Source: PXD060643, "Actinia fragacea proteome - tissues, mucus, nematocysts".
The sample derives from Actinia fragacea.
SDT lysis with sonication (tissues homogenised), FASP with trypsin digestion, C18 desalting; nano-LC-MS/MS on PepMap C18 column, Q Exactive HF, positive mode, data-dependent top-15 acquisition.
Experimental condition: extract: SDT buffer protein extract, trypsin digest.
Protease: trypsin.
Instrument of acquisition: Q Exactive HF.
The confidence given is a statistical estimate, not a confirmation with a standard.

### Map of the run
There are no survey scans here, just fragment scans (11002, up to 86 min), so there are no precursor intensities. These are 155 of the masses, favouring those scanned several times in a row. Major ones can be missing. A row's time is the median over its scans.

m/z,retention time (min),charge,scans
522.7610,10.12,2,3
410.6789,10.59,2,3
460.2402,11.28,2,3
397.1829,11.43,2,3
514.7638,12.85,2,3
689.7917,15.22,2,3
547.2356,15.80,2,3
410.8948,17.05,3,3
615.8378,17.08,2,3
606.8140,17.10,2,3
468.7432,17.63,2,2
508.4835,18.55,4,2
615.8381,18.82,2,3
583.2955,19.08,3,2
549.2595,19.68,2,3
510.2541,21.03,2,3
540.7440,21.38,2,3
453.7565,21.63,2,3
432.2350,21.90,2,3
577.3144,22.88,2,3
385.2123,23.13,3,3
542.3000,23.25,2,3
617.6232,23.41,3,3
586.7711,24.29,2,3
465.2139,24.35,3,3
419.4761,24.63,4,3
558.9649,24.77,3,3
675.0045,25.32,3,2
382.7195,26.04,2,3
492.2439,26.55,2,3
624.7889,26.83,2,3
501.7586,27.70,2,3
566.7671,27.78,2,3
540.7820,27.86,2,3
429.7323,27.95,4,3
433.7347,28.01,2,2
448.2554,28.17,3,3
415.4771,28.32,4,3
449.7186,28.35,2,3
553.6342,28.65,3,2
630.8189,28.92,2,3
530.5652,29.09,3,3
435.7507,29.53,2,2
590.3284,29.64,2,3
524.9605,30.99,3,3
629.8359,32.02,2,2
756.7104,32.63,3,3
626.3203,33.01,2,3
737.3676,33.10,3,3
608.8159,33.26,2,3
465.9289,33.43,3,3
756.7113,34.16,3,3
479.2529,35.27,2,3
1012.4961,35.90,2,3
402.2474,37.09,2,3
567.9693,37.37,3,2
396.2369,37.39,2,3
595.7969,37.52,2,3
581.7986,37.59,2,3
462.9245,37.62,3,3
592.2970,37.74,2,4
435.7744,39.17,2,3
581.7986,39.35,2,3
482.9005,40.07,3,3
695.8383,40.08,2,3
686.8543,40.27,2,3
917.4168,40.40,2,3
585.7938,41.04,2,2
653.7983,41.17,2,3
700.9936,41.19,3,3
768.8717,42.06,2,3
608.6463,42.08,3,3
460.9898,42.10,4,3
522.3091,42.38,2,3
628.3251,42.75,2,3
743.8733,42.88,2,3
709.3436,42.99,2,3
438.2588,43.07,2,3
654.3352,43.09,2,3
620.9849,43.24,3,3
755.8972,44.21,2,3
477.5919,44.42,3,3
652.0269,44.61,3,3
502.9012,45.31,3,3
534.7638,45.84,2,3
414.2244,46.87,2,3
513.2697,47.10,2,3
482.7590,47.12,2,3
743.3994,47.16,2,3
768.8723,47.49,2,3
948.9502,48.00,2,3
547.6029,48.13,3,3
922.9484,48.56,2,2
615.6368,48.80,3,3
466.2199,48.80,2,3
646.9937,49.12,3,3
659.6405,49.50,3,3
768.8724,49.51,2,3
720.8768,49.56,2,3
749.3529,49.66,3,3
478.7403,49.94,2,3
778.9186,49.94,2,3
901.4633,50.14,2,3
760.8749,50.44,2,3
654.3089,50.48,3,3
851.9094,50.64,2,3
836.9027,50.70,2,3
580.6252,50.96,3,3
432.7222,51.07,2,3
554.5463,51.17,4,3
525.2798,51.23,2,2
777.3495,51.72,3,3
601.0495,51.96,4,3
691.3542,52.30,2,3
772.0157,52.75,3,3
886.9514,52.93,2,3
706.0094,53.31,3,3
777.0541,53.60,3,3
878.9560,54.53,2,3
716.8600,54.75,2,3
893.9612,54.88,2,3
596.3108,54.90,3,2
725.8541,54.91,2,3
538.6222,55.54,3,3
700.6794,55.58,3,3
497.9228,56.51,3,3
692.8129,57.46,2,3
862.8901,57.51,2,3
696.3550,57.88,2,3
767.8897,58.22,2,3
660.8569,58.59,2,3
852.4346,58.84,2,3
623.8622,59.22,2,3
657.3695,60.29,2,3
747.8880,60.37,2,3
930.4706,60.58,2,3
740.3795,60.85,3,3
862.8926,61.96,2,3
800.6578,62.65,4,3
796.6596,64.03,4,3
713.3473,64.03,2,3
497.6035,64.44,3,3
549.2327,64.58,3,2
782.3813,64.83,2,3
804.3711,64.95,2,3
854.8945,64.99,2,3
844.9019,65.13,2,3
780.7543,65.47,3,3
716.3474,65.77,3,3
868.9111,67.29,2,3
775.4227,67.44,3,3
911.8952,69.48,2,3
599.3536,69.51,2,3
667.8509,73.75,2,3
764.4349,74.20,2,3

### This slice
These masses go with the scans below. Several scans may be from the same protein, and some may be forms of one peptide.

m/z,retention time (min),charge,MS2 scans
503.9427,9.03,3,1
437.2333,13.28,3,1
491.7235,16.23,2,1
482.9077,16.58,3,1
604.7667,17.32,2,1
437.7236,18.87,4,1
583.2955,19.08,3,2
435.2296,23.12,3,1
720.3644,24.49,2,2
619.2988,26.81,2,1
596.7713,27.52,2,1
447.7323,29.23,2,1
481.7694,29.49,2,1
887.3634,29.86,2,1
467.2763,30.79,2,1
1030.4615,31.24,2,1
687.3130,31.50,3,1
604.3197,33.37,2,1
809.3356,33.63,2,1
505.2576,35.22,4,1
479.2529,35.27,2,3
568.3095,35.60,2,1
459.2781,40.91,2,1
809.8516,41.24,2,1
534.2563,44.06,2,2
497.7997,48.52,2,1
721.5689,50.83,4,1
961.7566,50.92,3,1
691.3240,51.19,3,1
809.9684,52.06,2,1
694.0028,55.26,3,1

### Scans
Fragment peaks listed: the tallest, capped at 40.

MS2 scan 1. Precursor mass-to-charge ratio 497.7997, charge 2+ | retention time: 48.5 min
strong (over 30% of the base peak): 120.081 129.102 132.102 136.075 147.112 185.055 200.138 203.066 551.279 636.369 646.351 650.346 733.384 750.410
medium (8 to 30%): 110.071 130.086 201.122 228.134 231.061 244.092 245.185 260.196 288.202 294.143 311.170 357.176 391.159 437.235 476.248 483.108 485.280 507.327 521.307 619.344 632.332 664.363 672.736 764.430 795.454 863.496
Fragment matches:
| m/z | ion |
|---|---|
| 132.102 | y1 +I |
| 245.185 | y2 +L |
| 795.454 | y7 |
| 200.138 | b2 +KA |
| 507.327 | b5 +PPL |
| 636.369 | b6 +E |
| 750.410 | b7 +N |
| 863.496 | b8 +L |
| 619.344 | b6-NH3 |
| 733.384 | b7-NH3 |
| 357.176 | internal-LEN |
| 437.235 | internal-PPLE |
| 551.279 | internal-PPLEN |
| 664.363 | internal-PPLENL |
Call: KAPPLENLI
ID confidence: very strong
Protein: Tropomyosin-1-like (LOC116306804, A0A6P8J419, Actinia tenebrosa)

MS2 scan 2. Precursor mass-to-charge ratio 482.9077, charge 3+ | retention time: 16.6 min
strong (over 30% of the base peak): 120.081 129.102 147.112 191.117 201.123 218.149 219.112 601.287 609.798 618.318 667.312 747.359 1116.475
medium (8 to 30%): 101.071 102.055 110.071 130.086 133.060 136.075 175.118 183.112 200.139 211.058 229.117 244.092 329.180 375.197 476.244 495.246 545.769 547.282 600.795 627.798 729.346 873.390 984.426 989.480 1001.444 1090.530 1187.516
Fragment matches:
| m/z | ion |
|---|---|
| 147.112 | y1 +K |
| 218.149 | y2 +A |
| 989.480 | y8 |
| 495.246 | y8 2+ |
| 1090.530 | y9 +T |
| 545.769 | y9 2+ |
| 609.798 | y10 2+ +Q |
| 667.312 | y11 2+ +D |
| 229.117 | b2 +ID |
| 129.102 | y1-H2O |
| 130.086 | y1-NH3 |
| 200.139 | y2-H2O |
| 600.795 | y10-H2O 2+ |
| 601.287 | y10-NH3 2+ |
| 201.123 | a2 |
| 329.180 | a3 |
| 244.092 | internal-DQ |
| 101.071 | immonium Q |
| 102.055 | immonium E |
Call: IDQTEDRELEAK
ID confidence: very strong
Protein: Tropomyosin-1-like (LOC116306804, A0A6P8J419, Actinia tenebrosa)

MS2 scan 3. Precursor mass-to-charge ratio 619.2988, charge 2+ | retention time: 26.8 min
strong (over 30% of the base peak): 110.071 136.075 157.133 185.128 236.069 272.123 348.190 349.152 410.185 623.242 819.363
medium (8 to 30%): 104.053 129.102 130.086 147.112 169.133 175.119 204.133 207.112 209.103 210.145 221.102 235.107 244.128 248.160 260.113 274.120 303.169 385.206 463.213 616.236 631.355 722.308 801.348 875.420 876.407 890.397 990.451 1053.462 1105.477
Fragment matches:
| m/z | ion |
|---|---|
| 147.112 | y1 +K |
| 204.133 | y2 +G |
| 463.213 | y5 +GSD |
| 623.242 | y6 +C(cam) |
| 722.308 | y7 +V |
| 819.363 | y8 +P |
| 410.185 | y8 2+ |
| 890.397 | y9 +A |
| 1053.462 | y10 +Y |
| 185.128 | b2 +AI |
| 348.190 | b3 +Y |
| 129.102 | y1-H2O |
| 130.086 | y1-NH3 |
| 801.348 | y8-H2O |
| 157.133 | a2 |
| 207.112 | internal-YA-CO |
| 235.107 | internal-YA |
| 616.236 | internal-PVC(cam)GSD |
| 136.075 | immonium Y |
Call: AIYAPVC(cam)GSDGK
ID confidence: very strong
Protein: Neurogenic locus notch homolog protein 1-like isoform X1 (LOC116305499, A0A6P8IW82, Actinia tenebrosa)

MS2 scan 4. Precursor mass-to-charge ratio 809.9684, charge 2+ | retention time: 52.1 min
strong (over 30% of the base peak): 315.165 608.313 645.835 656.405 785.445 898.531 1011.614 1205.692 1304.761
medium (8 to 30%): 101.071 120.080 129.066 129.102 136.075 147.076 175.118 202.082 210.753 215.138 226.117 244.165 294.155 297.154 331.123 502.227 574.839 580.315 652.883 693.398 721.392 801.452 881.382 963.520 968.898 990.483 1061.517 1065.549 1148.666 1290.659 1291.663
Fragment matches:
| m/z | ion |
|---|---|
| 175.118 | y1 +R |
| 656.405 | y6 |
| 785.445 | y7 +E |
| 898.531 | y8 +L |
| 1011.614 | y9 +I |
| 1148.666 | y10 +H |
| 574.839 | y10 2+ |
| 1205.692 | y11 +G |
| 1304.761 | y12 +V |
| 652.883 | y12 2+ |
| 202.082 | b2 +NS |
| 315.165 | b3 +I |
| 608.313 | b6 +VGH |
| 721.392 | b7 +I |
| 963.520 | b9 +LE |
| 297.154 | b3-H2O |
| 580.315 | a6 |
| 693.398 | a7 |
| 801.452 | prec-NH3 2+ |
| 294.155 | internal-VGH |
Call: NSIVGHILEP(ox)AIIAR
ID confidence: moderate
Protein: Uncharacterized protein LOC116298543 (LOC116298543, A0A6P8ICS9, Actinia tenebrosa), if the peptide is right

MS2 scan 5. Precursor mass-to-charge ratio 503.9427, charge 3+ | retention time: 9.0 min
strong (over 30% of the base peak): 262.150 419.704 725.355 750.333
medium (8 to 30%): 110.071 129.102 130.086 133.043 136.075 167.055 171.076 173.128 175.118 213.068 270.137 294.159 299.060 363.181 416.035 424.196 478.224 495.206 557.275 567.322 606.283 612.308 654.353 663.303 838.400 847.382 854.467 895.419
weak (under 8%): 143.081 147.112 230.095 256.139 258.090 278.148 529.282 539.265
Fragment matches:
| m/z | ion |
|---|---|
| 147.112 | y1 +K |
| 567.322 | y5 |
| 654.353 | y6 +S |
| 854.467 | y8 +TV |
| 557.275 | b5 |
| 129.102 | y1-H2O |
| 130.086 | y1-NH3 |
| 539.265 | b5-H2O |
| 270.137 | b5-H2O 2+ |
| 529.282 | a5 |
| 110.071 | immonium H |
Call: RGQNTVTVSPSHVK
ID confidence: strong
Protein: Neurogenic locus notch homolog protein 1-like isoform X1 (LOC116305499, A0A6P8IW82, Actinia tenebrosa)

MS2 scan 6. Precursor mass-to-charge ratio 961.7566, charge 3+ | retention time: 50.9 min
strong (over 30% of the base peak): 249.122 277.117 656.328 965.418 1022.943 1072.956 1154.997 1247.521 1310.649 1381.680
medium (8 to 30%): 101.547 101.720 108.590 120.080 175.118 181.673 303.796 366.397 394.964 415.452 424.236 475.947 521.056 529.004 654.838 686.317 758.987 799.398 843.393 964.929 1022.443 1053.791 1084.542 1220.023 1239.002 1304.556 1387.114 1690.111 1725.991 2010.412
Fragment matches:
| m/z | ion |
|---|---|
| 175.118 | y1 +R |
| 799.398 | y6 |
| 1084.542 | y8 +WV |
| 1310.649 | y10 +PE |
| 1381.680 | y11 +A |
| 964.929 | y16 2+ |
| 1022.443 | y17 2+ +D |
| 1072.956 | y18 2+ +T |
| 1247.521 | y21 2+ +GEY |
| 277.117 | b2 +EF |
| 1239.002 | y21-NH3 2+ |
| 249.122 | a2 |
| 120.080 | immonium F |
| 1022.943 | y17 2+ isotope |
Call: EFLGEYTDDESSEAPEWVHEETKR
ID confidence: strong
Protein: Reticulocalbin-3 (LOC116294961, A0A6P8HQ76, Actinia tenebrosa)

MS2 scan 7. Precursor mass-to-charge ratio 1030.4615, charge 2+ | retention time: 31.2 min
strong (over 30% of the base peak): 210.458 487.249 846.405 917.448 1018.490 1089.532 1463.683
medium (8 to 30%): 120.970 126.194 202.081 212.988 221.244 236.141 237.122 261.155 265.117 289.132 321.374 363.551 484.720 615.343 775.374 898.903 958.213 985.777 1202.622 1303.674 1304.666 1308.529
Fragment matches:
| m/z | ion |
|---|---|
| 261.155 | y2 +NK |
| 487.249 | y4 +PE |
| 615.343 | y5 +K |
| 775.374 | y6 +C(cam) |
| 846.405 | y7 +A |
| 917.448 | y8 +A |
| 1018.490 | y9 +T |
| 265.117 | b2 +TY |
| 237.122 | a2 |
| 289.132 | internal-C(cam)K |
Call: TYGNMC(cam)TLTTAAC(cam)KPENK
ID confidence: strong
Protein: Neurogenic locus notch homolog protein 1-like isoform X1 (LOC116305499, A0A6P8IW82, Actinia tenebrosa)

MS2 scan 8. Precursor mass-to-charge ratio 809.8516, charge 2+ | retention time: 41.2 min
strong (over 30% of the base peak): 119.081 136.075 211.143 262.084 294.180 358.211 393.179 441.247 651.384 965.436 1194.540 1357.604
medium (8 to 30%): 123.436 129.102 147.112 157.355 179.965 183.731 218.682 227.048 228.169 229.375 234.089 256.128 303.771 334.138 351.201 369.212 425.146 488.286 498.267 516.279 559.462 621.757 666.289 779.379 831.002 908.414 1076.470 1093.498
Fragment matches:
| m/z | ion |
|---|---|
| 147.112 | y1 +K |
| 393.179 | y3 +MD |
| 666.289 | y5 +C(cam)I |
| 779.379 | y6 +I |
| 908.414 | y7 +E |
| 965.436 | y8 +G |
| 1093.498 | y9 +Q |
| 1194.540 | y10 +T |
| 1357.604 | y11 +Y |
| 262.084 | b2 +TC(cam) |
| 425.146 | b3 +Y |
| 129.102 | y1-H2O |
| 1076.470 | y9-NH3 |
| 234.089 | a2 |
| 136.075 | immonium Y |
Call: TC(cam)YTQGEIC(cam)IMDK
ID confidence: very strong
Protein: Neurogenic locus notch homolog protein 1-like isoform X1 (LOC116305499, A0A6P8IW82, Actinia tenebrosa)

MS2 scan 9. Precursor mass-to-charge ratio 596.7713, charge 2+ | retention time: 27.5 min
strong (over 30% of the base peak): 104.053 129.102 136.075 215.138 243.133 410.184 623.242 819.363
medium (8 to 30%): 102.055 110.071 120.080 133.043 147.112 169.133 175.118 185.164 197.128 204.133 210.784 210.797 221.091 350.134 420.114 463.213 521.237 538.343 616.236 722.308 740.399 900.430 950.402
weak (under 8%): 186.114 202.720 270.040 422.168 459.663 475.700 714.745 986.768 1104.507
Fragment matches:
| m/z | ion |
|---|---|
| 147.112 | y1 +K |
| 204.133 | y2 +G |
| 463.213 | y5 +GSD |
| 623.242 | y6 +C(cam) |
| 722.308 | y7 +V |
| 819.363 | y8 +P |
| 410.184 | y8 2+ |
| 950.402 | y9 +M |
| 475.700 | y9 2+ |
| 243.133 | b2 +EL |
| 129.102 | y1-H2O |
| 102.055 | a1 |
| 215.138 | a2 |
| 169.133 | internal-PV-CO |
| 197.128 | internal-PV |
| 420.114 | internal-C(cam)GSD |
| 616.236 | internal-PVC(cam)GSD |
| 104.053 | immonium M |
| 133.043 | immonium C(cam) |
Call: ELMPVC(cam)GSDGK
ID confidence: very strong
Protein: Neurogenic locus notch homolog protein 1-like isoform X1 (LOC116305499, A0A6P8IW82, Actinia tenebrosa)

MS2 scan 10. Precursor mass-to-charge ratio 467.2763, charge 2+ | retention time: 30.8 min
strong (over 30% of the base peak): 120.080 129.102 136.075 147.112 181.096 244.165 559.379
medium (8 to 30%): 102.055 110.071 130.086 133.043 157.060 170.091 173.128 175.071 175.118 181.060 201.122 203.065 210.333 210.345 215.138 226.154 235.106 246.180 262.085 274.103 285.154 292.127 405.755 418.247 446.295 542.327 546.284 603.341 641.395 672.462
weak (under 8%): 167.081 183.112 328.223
Fragment matches:
| m/z | ion |
|---|---|
| 147.112 | y1 +K |
| 246.180 | y2 +V |
| 446.295 | y4 +TV |
| 559.379 | y5 +L |
| 672.462 | y6 +I |
| 262.085 | b2 +NM(ox) |
| 129.102 | y1-H2O |
| 130.086 | y1-NH3 |
| 328.223 | y3-NH3 |
| 215.138 | y4-NH3 2+ |
Call: NM(ox)ILTVVK
ID confidence: very strong
Protein: Neurogenic locus notch homolog protein 1-like isoform X1 (LOC116305499, A0A6P8IW82, Actinia tenebrosa)

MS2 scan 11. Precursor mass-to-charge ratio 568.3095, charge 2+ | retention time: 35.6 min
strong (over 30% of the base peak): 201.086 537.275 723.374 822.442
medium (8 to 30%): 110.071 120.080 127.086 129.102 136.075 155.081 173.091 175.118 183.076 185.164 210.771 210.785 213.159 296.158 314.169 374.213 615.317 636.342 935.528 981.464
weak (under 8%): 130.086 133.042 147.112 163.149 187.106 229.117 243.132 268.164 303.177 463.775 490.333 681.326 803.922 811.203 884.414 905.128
Fragment matches:
| m/z | ion |
|---|---|
| 175.118 | y1 +R |
| 303.177 | y3 +GA |
| 374.213 | y4 +A |
| 537.275 | y5 +Y |
| 636.342 | y6 +V |
| 723.374 | y7 +S |
| 822.442 | y8 +V |
| 935.528 | y9 +I |
| 201.086 | b2 +EA |
| 314.169 | b3 +I |
| 183.076 | b2-H2O |
| 296.158 | b3-H2O |
| 173.091 | a2 |
| 185.164 | internal-IV-CO |
| 187.106 | internal-VS |
| 213.159 | internal-IV |
| 136.075 | immonium Y |
Call: EAIVSVYAGAR
ID confidence: very strong
Protein: Amine oxidase (LOC116308551, A0A6P8J5B0, Actinia tenebrosa)

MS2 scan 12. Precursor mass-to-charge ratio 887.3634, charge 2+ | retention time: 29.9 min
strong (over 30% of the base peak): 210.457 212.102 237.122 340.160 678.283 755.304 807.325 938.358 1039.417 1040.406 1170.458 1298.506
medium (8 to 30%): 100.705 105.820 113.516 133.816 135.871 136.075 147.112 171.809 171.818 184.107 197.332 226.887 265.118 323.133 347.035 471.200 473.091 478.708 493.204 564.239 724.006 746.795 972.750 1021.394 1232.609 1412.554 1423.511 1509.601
Fragment matches:
| m/z | ion |
|---|---|
| 147.112 | y1 +K |
| 493.204 | y4 +GC(cam)E |
| 564.239 | y5 +A |
| 678.283 | y6 +N |
| 807.325 | y7 +E |
| 938.358 | y8 +M |
| 1039.417 | y9 +T |
| 1170.458 | y10 +M |
| 1298.506 | y11 +Q |
| 1412.554 | y12 +N |
| 1509.601 | y13 +P |
| 755.304 | y13 2+ |
| 265.118 | b2 +TY |
| 1021.394 | y9-H2O |
| 746.795 | y13-NH3 2+ |
| 237.122 | a2 |
| 184.107 | internal-PN-CO |
| 212.102 | internal-PN |
| 340.160 | internal-PNQ |
| 471.200 | internal-PNQM |
| 136.075 | immonium Y |
Call: TYPNQMTMENAGC(cam)EK
ID confidence: very strong
Protein: Neurogenic locus notch homolog protein 1-like isoform X1 (LOC116305499, A0A6P8IW82, Actinia tenebrosa)

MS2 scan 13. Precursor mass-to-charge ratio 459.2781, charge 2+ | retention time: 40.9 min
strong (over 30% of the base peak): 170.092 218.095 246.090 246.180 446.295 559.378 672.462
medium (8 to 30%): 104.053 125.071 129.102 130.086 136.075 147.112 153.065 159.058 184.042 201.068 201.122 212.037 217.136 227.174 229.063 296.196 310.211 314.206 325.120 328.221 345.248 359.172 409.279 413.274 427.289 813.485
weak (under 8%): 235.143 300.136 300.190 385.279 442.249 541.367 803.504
Relative to scan 10, the neutral mass is about 16.00 Da lighter. Recurring here: scan 10's y1, y2, y4, y5 and y6. Moved by the same mass: that scan's b2 to 246.090.
Fragment matches:
| m/z | ion |
|---|---|
| 147.112 | y1 +K |
| 246.180 | y2 +V |
| 345.248 | y3 +V |
| 446.295 | y4 +T |
| 559.378 | y5 +L |
| 672.462 | y6 +I |
| 803.504 | y7 +M |
| 246.090 | b2 +NM |
| 359.172 | b3 +I |
| 129.102 | y1-H2O |
| 130.086 | y1-NH3 |
| 328.221 | y3-NH3 |
| 541.367 | y5-H2O |
| 229.063 | b2-NH3 |
| 218.095 | a2 |
| 201.122 | internal-TV |
| 227.174 | internal-IL |
| 296.196 | internal-LTV-H2O |
| 300.190 | internal-TVV |
| 314.206 | internal-LTV |
| 413.274 | internal-LTVV |
| 427.289 | internal-ILTV |
| 104.053 | immonium M |
Call: NMILTVVK
ID confidence: very strong
Protein: Neurogenic locus notch homolog protein 1-like isoform X1 (LOC116305499, A0A6P8IW82, Actinia tenebrosa)

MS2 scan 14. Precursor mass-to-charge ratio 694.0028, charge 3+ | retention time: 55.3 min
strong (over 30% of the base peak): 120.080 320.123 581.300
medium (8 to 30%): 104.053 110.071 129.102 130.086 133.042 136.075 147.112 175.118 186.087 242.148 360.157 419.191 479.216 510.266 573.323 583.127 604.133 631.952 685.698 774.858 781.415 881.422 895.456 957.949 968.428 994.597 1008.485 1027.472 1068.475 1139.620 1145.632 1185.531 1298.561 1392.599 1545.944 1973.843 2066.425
Fragment matches:
| m/z | ion |
|---|---|
| 175.118 | y1 +R |
| 510.266 | y4 +TFS |
| 581.300 | y5 +A |
| 781.415 | y7 +SI |
| 895.456 | y8 +N |
| 1298.561 | y12 |
| 774.858 | y14 2+ +LH |
| 320.123 | b3 +GDF |
| 419.191 | b4 +V |
| 1185.531 | b11 |
| 186.087 | internal-AN |
| 110.071 | immonium H |
| 120.080 | immonium F |
| 133.042 | immonium C(cam) |
Call: GDFVILHDC(cam)GANSIATFSR
ID confidence: very strong
Protein: Uncharacterized protein LOC116295159 (LOC116295159, A0A6P8HTM5, Actinia tenebrosa)

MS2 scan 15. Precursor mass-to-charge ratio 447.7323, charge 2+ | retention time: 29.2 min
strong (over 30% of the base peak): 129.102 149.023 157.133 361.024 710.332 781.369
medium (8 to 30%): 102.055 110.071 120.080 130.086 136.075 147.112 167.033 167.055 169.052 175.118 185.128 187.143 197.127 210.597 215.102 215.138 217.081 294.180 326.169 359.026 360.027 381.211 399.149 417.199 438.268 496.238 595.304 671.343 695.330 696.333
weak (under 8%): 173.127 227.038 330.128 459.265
Fragment matches:
| m/z | ion |
|---|---|
| 147.112 | y1 +K |
| 294.180 | y2 +F |
| 381.211 | y3 +S |
| 496.238 | y4 +D |
| 595.304 | y5 +V |
| 710.332 | y6 +D |
| 781.369 | y7 +A |
| 185.128 | b2 +LA |
| 129.102 | y1-H2O |
| 130.086 | y1-NH3 |
| 157.133 | a2 |
| 330.128 | internal-DVD |
| 120.080 | immonium F |
Call: LADVDSFK
ID confidence: very strong
Protein: Tropomyosin-1-like (LOC116306804, A0A6P8J419, Actinia tenebrosa)

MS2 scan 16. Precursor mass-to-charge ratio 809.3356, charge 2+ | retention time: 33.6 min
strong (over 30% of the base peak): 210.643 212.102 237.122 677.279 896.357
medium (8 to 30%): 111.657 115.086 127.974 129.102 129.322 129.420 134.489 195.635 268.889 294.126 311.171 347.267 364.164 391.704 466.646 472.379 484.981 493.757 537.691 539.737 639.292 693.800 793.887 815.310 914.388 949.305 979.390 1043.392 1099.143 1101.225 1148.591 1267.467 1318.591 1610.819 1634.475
Fragment matches:
| m/z | ion |
|---|---|
| 364.164 | y3 +GC(cam)K |
| 896.357 | y8 |
| 1043.392 | y9 +M(ox) |
| 677.279 | y12 2+ +PNV |
| 129.102 | y1-H2O |
| 237.122 | a2 |
| 311.171 | internal-PNV |
Call: TYPNVM(ox)SMENAGC(cam)K
ID confidence: strong
Protein: Neurogenic locus notch homolog protein 1-like isoform X1 (LOC116305499, A0A6P8IW82, Actinia tenebrosa)

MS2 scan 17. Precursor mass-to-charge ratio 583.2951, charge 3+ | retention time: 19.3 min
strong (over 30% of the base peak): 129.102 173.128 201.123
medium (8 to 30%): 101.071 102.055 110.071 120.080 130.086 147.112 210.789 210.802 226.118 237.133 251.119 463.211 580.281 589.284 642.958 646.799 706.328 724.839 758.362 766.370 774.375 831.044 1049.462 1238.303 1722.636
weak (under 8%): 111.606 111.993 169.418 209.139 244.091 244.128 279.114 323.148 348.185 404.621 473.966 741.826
Fragment matches:
| m/z | ion |
|---|---|
| 147.112 | y1 +K |
| 348.185 | y3 +SN |
| 463.211 | y4 +D |
| 706.328 | y6 +DK |
| 1049.462 | y9 +DVE |
| 589.284 | y10 2+ +K |
| 646.799 | y11 2+ +D |
| 724.839 | y13 2+ +GV |
| 774.375 | y14 2+ +V |
| 201.123 | b2 +SL |
| 129.102 | y1-H2O |
| 130.086 | y1-NH3 |
| 244.128 | y2-NH3 |
| 580.281 | y10-H2O 2+ |
| 173.128 | a2 |
| 102.055 | immonium E |
Call: SLVGVDKDVEDKDSNK
ID confidence: very strong
Protein: Reticulocalbin-3 (LOC116294961, A0A6P8HQ76, Actinia tenebrosa)

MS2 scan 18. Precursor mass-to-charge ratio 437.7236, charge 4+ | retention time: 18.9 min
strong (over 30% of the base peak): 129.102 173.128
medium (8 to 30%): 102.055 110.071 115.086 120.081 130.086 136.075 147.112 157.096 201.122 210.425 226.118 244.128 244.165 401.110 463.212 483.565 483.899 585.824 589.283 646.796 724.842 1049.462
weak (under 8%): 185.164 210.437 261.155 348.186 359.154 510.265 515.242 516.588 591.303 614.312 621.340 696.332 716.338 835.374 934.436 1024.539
The same neutral mass as scan 17, at another charge and at about the same time. The peaks in common include that scan's b2, y1, y3, y4, y9, y10 2+, y11 2+ and y13 2+.
Fragment matches:
| m/z | ion |
|---|---|
| 147.112 | y1 +K |
| 261.155 | y2 +N |
| 348.186 | y3 +S |
| 463.212 | y4 +D |
| 591.303 | y5 +K |
| 835.374 | y7 +ED |
| 934.436 | y8 +V |
| 1049.462 | y9 +D |
| 589.283 | y10 2+ +K |
| 646.796 | y11 2+ +D |
| 696.332 | y12 2+ +V |
| 724.842 | y13 2+ +G |
| 483.565 | y13 3+ |
| 516.588 | y14 3+ +V |
| 201.122 | b2 +SL |
| 129.102 | y1-H2O |
| 130.086 | y1-NH3 |
| 244.128 | y2-NH3 |
| 716.338 | y13-NH3 2+ |
| 173.128 | a2 |
| 157.096 | internal-VG |
| 359.154 | internal-DKD |
| 102.055 | immonium E |
| 483.899 | y13 3+ isotope |
Call: SLVGVDKDVEDKDSNK
ID confidence: very strong
Protein: Reticulocalbin-3 (LOC116294961, A0A6P8HQ76, Actinia tenebrosa)

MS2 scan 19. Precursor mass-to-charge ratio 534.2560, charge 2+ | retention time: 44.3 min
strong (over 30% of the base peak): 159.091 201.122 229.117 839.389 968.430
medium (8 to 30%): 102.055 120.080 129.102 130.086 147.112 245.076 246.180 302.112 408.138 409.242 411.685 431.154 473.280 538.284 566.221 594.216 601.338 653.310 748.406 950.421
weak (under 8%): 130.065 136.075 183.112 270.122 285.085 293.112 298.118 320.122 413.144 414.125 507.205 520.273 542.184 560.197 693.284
Fragment matches:
| m/z | ion |
|---|---|
| 147.112 | y1 +K |
| 246.180 | y2 +V |
| 409.242 | y3 +Y |
| 538.284 | y4 +E |
| 653.310 | y5 +D |
| 839.389 | y6 +W |
| 968.430 | y7 +E |
| 229.117 | b2 +VE |
| 129.102 | y1-H2O |
| 130.086 | y1-NH3 |
| 520.273 | y4-H2O |
| 411.685 | y6-NH3 2+ |
| 950.421 | y7-H2O |
| 201.122 | a2 |
| 245.076 | internal-DE |
| 293.112 | internal-EY |
| 302.112 | internal-WD |
| 408.138 | internal-DEY |
| 413.144 | internal-EWD-H2O |
| 431.154 | internal-EWD |
| 507.205 | internal-DEYV |
| 560.197 | internal-EWDE |
| 594.216 | internal-WDEY |
| 102.055 | immonium E |
| 136.075 | immonium Y |
| 159.091 | immonium W |
Call: VEWDEYVK
ID confidence: very strong
Protein: Reticulocalbin-3 (LOC116294961, A0A6P8HQ76, Actinia tenebrosa)

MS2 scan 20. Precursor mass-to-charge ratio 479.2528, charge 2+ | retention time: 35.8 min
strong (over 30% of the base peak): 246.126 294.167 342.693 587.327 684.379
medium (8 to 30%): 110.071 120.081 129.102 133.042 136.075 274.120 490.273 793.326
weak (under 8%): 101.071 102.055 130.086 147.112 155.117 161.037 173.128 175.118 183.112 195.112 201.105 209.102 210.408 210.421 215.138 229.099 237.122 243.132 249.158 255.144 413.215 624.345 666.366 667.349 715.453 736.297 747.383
Fragment matches:
| m/z | ion |
|---|---|
| 175.118 | y1 +R |
| 490.273 | y4 +FAP |
| 587.327 | y5 +P |
| 294.167 | y5 2+ |
| 684.379 | y6 +P |
| 342.693 | y6 2+ |
| 274.120 | b2 +C(cam)I |
| 255.144 | y2-NH3 |
| 667.349 | y6-NH3 |
| 133.042 | a1 |
| 246.126 | a2 |
| 195.112 | internal-PP |
| 413.215 | internal-PPFA |
| 120.081 | immonium F |
Call: C(cam)IPPFAPR
ID confidence: strong
Protein: Neurogenic locus notch homolog protein 1-like isoform X1 (LOC116305499, A0A6P8IW82, Actinia tenebrosa)

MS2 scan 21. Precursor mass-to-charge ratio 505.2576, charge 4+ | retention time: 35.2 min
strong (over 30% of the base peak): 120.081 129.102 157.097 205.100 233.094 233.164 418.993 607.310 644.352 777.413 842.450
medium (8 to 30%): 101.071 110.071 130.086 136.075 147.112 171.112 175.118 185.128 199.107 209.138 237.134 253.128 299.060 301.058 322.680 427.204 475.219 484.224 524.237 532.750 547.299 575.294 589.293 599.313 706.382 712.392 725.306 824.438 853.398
Fragment matches: no assignments
Call: no peptide assigned

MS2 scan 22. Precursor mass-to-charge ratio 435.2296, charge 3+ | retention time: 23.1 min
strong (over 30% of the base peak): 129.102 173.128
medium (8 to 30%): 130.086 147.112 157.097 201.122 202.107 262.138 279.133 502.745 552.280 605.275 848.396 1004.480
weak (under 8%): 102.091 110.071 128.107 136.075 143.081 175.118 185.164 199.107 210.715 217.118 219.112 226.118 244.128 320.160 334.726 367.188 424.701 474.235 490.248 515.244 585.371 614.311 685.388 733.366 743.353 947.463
Compared with scan 17, this peptide measures about 444.20 Da lighter. The peaks in common include that scan's b2 and y1. Shifted by that mass, divided by the ion's charge: that scan's y6 to 262.138 (y2 here), y9 to 605.275 (y5 here), y10 2+ to 367.188 (y6 2+ here), y11 2+ to 424.701 (y7 2+ here), y13 2+ to 502.745 (y9 2+ here).
Fragment matches:
| m/z | ion |
|---|---|
| 147.112 | y1 +K |
| 262.138 | y2 +D |
| 490.248 | y4 +VE |
| 605.275 | y5 +D |
| 733.366 | y6 +K |
| 367.188 | y6 2+ |
| 848.396 | y7 +D |
| 424.701 | y7 2+ |
| 947.463 | y8 +V |
| 474.235 | y8 2+ |
| 1004.480 | y9 +G |
| 502.745 | y9 2+ |
| 552.280 | y10 2+ +V |
| 201.122 | b2 +SL |
| 129.102 | y1-H2O |
| 130.086 | y1-NH3 |
| 244.128 | y2-H2O |
| 173.128 | a2 |
| 157.097 | internal-VG |
Call: SLVGVDKDVEDK
ID confidence: very strong
Protein: Reticulocalbin-3 (LOC116294961, A0A6P8HQ76, Actinia tenebrosa)

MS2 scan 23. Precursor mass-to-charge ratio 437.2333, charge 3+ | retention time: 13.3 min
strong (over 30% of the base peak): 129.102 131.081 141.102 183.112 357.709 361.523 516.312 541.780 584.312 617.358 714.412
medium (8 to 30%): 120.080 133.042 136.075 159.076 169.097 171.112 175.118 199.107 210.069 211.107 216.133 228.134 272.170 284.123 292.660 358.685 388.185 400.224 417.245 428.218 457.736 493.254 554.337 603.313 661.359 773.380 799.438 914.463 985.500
Fragment matches:
| m/z | ion |
|---|---|
| 175.118 | y1 +R |
| 272.170 | y2 +P |
| 584.312 | y5 +PNT |
| 292.660 | y5 2+ |
| 799.438 | y7 +SK |
| 400.224 | y7 2+ |
| 914.463 | y8 +D |
| 457.736 | y8 2+ |
| 985.500 | y9 +A |
| 493.254 | y9 2+ |
| 541.780 | y10 2+ +P |
| 361.523 | y10 3+ |
| 228.134 | b2 +IN |
| 211.107 | b2-NH3 |
| 284.123 | internal-PAD |
Call: INPADSKPNTPR
ID confidence: very strong
Protein: Serine/arginine-rich splicing factor 2 (LOC116296548, A0A6P8I620, Actinia tenebrosa)

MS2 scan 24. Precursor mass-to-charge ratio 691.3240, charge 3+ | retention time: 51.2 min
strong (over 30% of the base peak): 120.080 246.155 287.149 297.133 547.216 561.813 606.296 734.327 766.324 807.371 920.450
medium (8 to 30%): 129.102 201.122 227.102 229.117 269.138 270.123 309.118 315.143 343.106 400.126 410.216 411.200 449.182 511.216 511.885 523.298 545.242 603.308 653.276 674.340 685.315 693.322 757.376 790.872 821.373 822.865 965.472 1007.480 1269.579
Fragment matches:
| m/z | ion |
|---|---|
| 246.155 | y2 +AR |
| 603.308 | y5 +VEE |
| 674.340 | y6 +A |
| 821.373 | y7 +M(ox) |
| 411.200 | y7 2+ |
| 545.242 | y9 2+ +HM |
| 653.276 | y11 2+ +TD |
| 766.324 | y13 2+ +PE |
| 822.865 | y14 2+ +L |
| 315.143 | b2 +QW |
| 757.376 | y7-CH4SO |
| 734.327 | y13-CH4SO 2+ |
| 790.872 | y14-CH4SO 2+ |
| 297.133 | b2-H2O |
| 410.216 | b3-H2O |
| 523.298 | b4-H2O |
| 965.472 | b8-H2O |
| 287.149 | a2 |
| 685.315 | prec-H2O 3+ |
| 449.182 | internal-MM(ox)AV |
Call: QWILPETDHMM(ox)AVEEAR
ID confidence: moderate
Runners-up: QWILPETDHM(ox)MAVEEAR [very weak]
Positional isomers that this scan does not fully resolve.
Protein: Reticulocalbin-3 (LOC116294961, A0A6P8HQ76, Actinia tenebrosa)

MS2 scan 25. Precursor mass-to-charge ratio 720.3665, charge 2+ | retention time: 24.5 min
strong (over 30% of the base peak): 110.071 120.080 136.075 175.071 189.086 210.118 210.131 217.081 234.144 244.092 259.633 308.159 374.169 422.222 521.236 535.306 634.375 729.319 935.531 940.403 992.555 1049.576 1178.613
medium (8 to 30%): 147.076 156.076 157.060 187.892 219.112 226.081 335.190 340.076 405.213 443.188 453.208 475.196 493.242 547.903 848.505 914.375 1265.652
Fragment matches:
| m/z | ion |
|---|---|
| 234.144 | y2 +SK |
| 335.190 | y3 +T |
| 422.222 | y4 +S |
| 535.306 | y5 +I |
| 634.375 | y6 +V |
| 848.505 | y8 +TI |
| 935.531 | y9 +S |
| 992.555 | y10 +G |
| 1049.576 | y11 +G |
| 1178.613 | y12 +E |
| 1265.652 | y13 +S |
| 175.071 | b2 +SS |
| 157.060 | b2-H2O |
| 244.092 | b3-H2O |
| 147.076 | a2 |
| 189.086 | internal-ST |
| 217.081 | internal-SE |
Call: SSSEGGSTIVISTSK
ID confidence: very strong
Protein: Grainyhead-like protein 2 homolog isoform X1 (LOC116297570, A0A6P8IAD2, Actinia tenebrosa)

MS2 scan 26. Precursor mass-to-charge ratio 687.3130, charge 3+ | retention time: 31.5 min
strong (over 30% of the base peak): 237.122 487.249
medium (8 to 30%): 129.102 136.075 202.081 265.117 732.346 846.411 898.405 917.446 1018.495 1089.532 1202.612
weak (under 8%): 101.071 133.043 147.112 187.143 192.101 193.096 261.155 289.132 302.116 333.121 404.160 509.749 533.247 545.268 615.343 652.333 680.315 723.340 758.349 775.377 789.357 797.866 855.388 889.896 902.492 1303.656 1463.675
Same neutral mass as scan 7, in a different charge state and at about the same time. Shared peaks include that scan's b2, y2, y4, y5, y6, y7, y8 and y9.
Fragment matches:
| m/z | ion |
|---|---|
| 147.112 | y1 +K |
| 261.155 | y2 +N |
| 487.249 | y4 +PE |
| 615.343 | y5 +K |
| 775.377 | y6 +C(cam) |
| 846.411 | y7 +A |
| 917.446 | y8 +A |
| 1018.495 | y9 +T |
| 509.749 | y9 2+ |
| 898.405 | y16 2+ |
| 265.117 | b2 +TY |
| 129.102 | y1-H2O |
| 758.349 | y6-NH3 |
| 889.896 | y16-NH3 2+ |
| 237.122 | a2 |
| 289.132 | internal-C(cam)K |
| 404.160 | internal-TAAC(cam) |
| 133.043 | immonium C(cam) |
| 136.075 | immonium Y |
Call: TYGNMC(cam)TLTTAAC(cam)KPENK
ID confidence: very strong
Protein: Neurogenic locus notch homolog protein 1-like isoform X1 (LOC116305499, A0A6P8IW82, Actinia tenebrosa)

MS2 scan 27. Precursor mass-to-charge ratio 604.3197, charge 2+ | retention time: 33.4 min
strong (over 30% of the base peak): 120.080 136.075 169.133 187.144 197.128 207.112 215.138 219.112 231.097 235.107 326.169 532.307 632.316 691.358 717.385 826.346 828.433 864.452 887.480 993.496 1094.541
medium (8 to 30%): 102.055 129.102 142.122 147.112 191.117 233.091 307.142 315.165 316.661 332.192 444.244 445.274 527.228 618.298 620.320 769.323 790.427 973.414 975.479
Fragment matches:
| m/z | ion |
|---|---|
| 147.112 | y1 +K |
| 332.192 | y3 +NA |
| 445.274 | y4 +L |
| 532.307 | y5 +S |
| 717.385 | y7 +GQ |
| 864.452 | y8 +F |
| 993.496 | y9 +E |
| 1094.541 | y10 +T |
| 215.138 | b2 +IT |
| 129.102 | y1-H2O |
| 315.165 | y3-NH3 |
| 975.479 | y9-H2O |
| 197.128 | b2-H2O |
| 326.169 | b3-H2O |
| 187.144 | a2 |
| 231.097 | internal-TE |
| 102.055 | immonium E |
| 120.080 | immonium F |
Call: ITEFGQSLNAK
ID confidence: very strong
Protein: Uncharacterized protein LOC116295159 (LOC116295159, A0A6P8HTM5, Actinia tenebrosa)

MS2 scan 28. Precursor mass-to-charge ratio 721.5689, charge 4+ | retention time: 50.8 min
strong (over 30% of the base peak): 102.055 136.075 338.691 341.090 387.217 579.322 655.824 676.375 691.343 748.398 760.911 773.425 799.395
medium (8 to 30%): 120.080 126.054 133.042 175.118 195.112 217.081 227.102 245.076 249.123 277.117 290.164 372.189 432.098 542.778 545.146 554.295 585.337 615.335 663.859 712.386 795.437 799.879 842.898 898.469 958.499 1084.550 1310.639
Same neutral mass as scan 6, in a different charge state and at about the same time. Recurring here: scan 6's b2, y1, y6, y8 and y10.
Fragment matches:
| m/z | ion |
|---|---|
| 175.118 | y1 +R |
| 799.395 | y6 |
| 898.469 | y7 +V |
| 1084.550 | y8 +W |
| 542.778 | y8 2+ |
| 1310.639 | y10 +PE |
| 655.824 | y10 2+ |
| 691.343 | y11 2+ +A |
| 842.898 | y14 2+ +SSE |
| 277.117 | b2 +EF |
| 372.189 | b3-H2O |
| 102.055 | a1 |
| 249.123 | a2 |
| 217.081 | internal-TD |
| 227.102 | internal-PE |
| 245.076 | internal-DE |
| 120.080 | immonium F |
| 136.075 | immonium Y |
Call: EFLGEYTDDESSEAPEWVHEETKR
ID confidence: strong
Protein: Reticulocalbin-3 (LOC116294961, A0A6P8HQ76, Actinia tenebrosa)

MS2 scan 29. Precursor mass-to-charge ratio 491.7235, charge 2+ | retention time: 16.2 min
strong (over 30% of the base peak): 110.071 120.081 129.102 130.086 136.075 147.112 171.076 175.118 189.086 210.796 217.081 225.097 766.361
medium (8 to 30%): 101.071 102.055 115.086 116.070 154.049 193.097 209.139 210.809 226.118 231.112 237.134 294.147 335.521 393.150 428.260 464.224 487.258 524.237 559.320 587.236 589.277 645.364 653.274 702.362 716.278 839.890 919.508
Fragment matches:
| m/z | ion |
|---|---|
| 147.112 | y1 +K |
| 294.147 | y2 +M(ox) |
| 524.237 | y4 +TE |
| 653.274 | y5 +E |
| 766.361 | y6 +I |
| 217.081 | b2 +SE |
| 129.102 | y1-H2O |
| 130.086 | y1-NH3 |
| 589.277 | y5-CH4SO |
| 702.362 | y6-CH4SO |
| 189.086 | a2 |
| 102.055 | immonium E |
Call: SEIETEM(ox)K
ID confidence: very strong
Protein: Tropomyosin-1-like (LOC116306804, A0A6P8J419, Actinia tenebrosa)

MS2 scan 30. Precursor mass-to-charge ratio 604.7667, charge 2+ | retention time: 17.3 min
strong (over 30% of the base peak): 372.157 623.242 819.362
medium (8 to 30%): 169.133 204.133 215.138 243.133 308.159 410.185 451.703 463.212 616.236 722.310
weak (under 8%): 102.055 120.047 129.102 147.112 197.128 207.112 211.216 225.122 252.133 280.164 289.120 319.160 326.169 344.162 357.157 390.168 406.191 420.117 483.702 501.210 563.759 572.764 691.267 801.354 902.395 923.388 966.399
Against scan 9, the neutral mass is about 15.99 Da heavier. Recurring here: scan 9's b2, y1, y2, y5, y6, y7, y8 and y8 2+. Shifted by that mass, divided by the ion's charge: scan 9's y9 to 966.399, y9 2+ to 483.702.
Fragment matches:
| m/z | ion |
|---|---|
| 147.112 | y1 +K |
| 204.133 | y2 +G |
| 319.160 | y3 +D |
| 406.191 | y4 +S |
| 463.212 | y5 +G |
| 623.242 | y6 +C(cam) |
| 722.310 | y7 +V |
| 819.362 | y8 +P |
| 410.185 | y8 2+ |
| 966.399 | y9 +M(ox) |
| 483.702 | y9 2+ |
| 243.133 | b2 +EL |
| 390.168 | b3 +M(ox) |
| 129.102 | y1-H2O |
| 801.354 | y8-H2O |
| 902.395 | y9-CH4SO |
| 451.703 | y9-CH4SO 2+ |
| 225.122 | b2-H2O |
| 326.169 | b3-CH4SO |
| 372.157 | b3-H2O |
| 102.055 | a1 |
| 215.138 | a2 |
| 572.764 | prec-CH4SO 2+ |
| 169.133 | internal-PV-CO |
| 197.128 | internal-PV |
| 344.162 | internal-M(ox)PV |
| 357.157 | internal-PVC(cam) |
| 420.117 | internal-C(cam)GSD |
| 501.210 | internal-PVC(cam)GS |
| 616.236 | internal-PVC(cam)GSD |
Call: ELM(ox)PVC(cam)GSDGK
ID confidence: very strong
Protein: Neurogenic locus notch homolog protein 1-like isoform X1 (LOC116305499, A0A6P8IW82, Actinia tenebrosa)

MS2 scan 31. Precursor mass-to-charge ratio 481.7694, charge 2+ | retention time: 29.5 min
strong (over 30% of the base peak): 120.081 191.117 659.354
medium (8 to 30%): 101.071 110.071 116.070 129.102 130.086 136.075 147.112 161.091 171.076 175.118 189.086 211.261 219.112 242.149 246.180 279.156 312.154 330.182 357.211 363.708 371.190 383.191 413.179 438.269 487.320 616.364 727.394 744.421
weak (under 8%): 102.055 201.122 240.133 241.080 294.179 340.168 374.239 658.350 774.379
Fragment matches:
| m/z | ion |
|---|---|
| 147.112 | y1 +K |
| 246.180 | y2 +V |
| 374.239 | y3 +Q |
| 487.320 | y4 +L |
| 616.364 | y5 +E |
| 744.421 | y6 +Q |
| 219.112 | b2 +AF |
| 129.102 | y1-H2O |
| 130.086 | y1-NH3 |
| 357.211 | y3-NH3 |
| 727.394 | y6-NH3 |
| 363.708 | y6-H2O 2+ |
| 191.117 | a2 |
| 242.149 | internal-LQ |
| 371.190 | internal-QEL |
| 101.071 | immonium Q |
| 102.055 | immonium E |
| 120.081 | immonium F |
Call: AFQELQVK
ID confidence: very strong
Protein: Prefoldin subunit 1-like (LOC116288564, A0A6P8H4F3, Actinia tenebrosa)

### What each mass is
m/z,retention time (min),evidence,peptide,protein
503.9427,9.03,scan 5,RGQNTVTVSPSHVK,Neurogenic locus notch homolog protein 1-like isoform X1 (A0A6P8IW82)
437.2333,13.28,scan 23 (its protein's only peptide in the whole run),INPADSKPNTPR,Serine/arginine-rich splicing factor 2 (A0A6P8I620) (rests on one peptide)
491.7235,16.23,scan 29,SEIETEM(ox)K,Tropomyosin-1-like (A0A6P8J419)
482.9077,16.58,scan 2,IDQTEDRELEAK,Tropomyosin-1-like (A0A6P8J419)
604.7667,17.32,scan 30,ELM(ox)PVC(cam)GSDGK,Neurogenic locus notch homolog protein 1-like isoform X1 (A0A6P8IW82)
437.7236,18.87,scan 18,SLVGVDKDVEDKDSNK,Reticulocalbin-3 (A0A6P8HQ76)
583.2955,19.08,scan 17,SLVGVDKDVEDKDSNK,Reticulocalbin-3 (A0A6P8HQ76)
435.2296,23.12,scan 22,SLVGVDKDVEDK,Reticulocalbin-3 (A0A6P8HQ76)
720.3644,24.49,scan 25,SSSEGGSTIVISTSK,Grainyhead-like protein 2 homolog isoform X1 (A0A6P8IAD2)
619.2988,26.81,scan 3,AIYAPVC(cam)GSDGK,Neurogenic locus notch homolog protein 1-like isoform X1 (A0A6P8IW82)
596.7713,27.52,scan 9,ELMPVC(cam)GSDGK,Neurogenic locus notch homolog protein 1-like isoform X1 (A0A6P8IW82)
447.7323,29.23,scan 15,LADVDSFK,Tropomyosin-1-like (A0A6P8J419)
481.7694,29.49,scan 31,AFQELQVK,Prefoldin subunit 1-like (A0A6P8H4F3)
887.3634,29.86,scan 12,TYPNQMTMENAGC(cam)EK,Neurogenic locus notch homolog protein 1-like isoform X1 (A0A6P8IW82)
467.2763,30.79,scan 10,NM(ox)ILTVVK,Neurogenic locus notch homolog protein 1-like isoform X1 (A0A6P8IW82)
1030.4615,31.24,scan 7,TYGNMC(cam)TLTTAAC(cam)KPENK,Neurogenic locus notch homolog protein 1-like isoform X1 (A0A6P8IW82)
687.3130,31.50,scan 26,TYGNMC(cam)TLTTAAC(cam)KPENK,Neurogenic locus notch homolog protein 1-like isoform X1 (A0A6P8IW82)
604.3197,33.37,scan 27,ITEFGQSLNAK,Uncharacterized protein LOC116295159 (A0A6P8HTM5)
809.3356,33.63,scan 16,TYPNVM(ox)SMENAGC(cam)K,Neurogenic locus notch homolog protein 1-like isoform X1 (A0A6P8IW82)
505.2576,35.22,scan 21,unknown,-
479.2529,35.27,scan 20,C(cam)IPPFAPR,Neurogenic locus notch homolog protein 1-like isoform X1 (A0A6P8IW82)
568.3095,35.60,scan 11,EAIVSVYAGAR,Amine oxidase (A0A6P8J5B0)
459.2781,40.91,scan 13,NMILTVVK,Neurogenic locus notch homolog protein 1-like isoform X1 (A0A6P8IW82)
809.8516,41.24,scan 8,TC(cam)YTQGEIC(cam)IMDK,Neurogenic locus notch homolog protein 1-like isoform X1 (A0A6P8IW82)
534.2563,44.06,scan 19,VEWDEYVK,Reticulocalbin-3 (A0A6P8HQ76)
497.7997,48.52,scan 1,KAPPLENLI,Tropomyosin-1-like (A0A6P8J419)
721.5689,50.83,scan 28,EFLGEYTDDESSEAPEWVHEETKR,Reticulocalbin-3 (A0A6P8HQ76)
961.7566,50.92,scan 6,EFLGEYTDDESSEAPEWVHEETKR,Reticulocalbin-3 (A0A6P8HQ76)
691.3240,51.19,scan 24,QWILPETDHMM(ox)AVEEAR (site uncertain),Reticulocalbin-3 (A0A6P8HQ76)
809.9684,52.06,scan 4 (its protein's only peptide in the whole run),NSIVGHILEP(ox)AIIAR (uncertain),"Uncharacterized protein LOC116298543 (A0A6P8ICS9), if the peptide is right (rests on one peptide)"
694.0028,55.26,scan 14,GDFVILHDC(cam)GANSIATFSR,Uncharacterized protein LOC116295159 (A0A6P8HTM5)

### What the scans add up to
- Scans 1, 2, 15 and 29: 4 peptides of Tropomyosin-1-like (LOC116306804, A0A6P8J419, Actinia tenebrosa). These scans cover residues 21-32, 46-53, 209-217 and 232-239 of its 252 residues.
- Scans 3, 5, 7, 8, 9, 10, 12, 13, 16, 20, 26 and 30: 9 peptides of Neurogenic locus notch homolog protein 1-like isoform X1 (LOC116305499, A0A6P8IW82, Actinia tenebrosa). These scans cover residues 141-153, 209-222, 1407-1429, 1567-1577, 1645-1656, 1736-1749, 1906-1923 and 2250-2257 of its 2347 residues.
- Scans 6, 17, 18, 19, 22, 24 and 28: 5 peptides of Reticulocalbin-3 (LOC116294961, A0A6P8HQ76, Actinia tenebrosa). These scans cover residues 106-121, 125-132, 208-231 and 251-267 of its 310 residues.
- Scans 14 and 27: 2 peptides of Uncharacterized protein LOC116295159 (LOC116295159, A0A6P8HTM5, Actinia tenebrosa). These scans cover residues 286-296 and 385-403 of its 445 residues.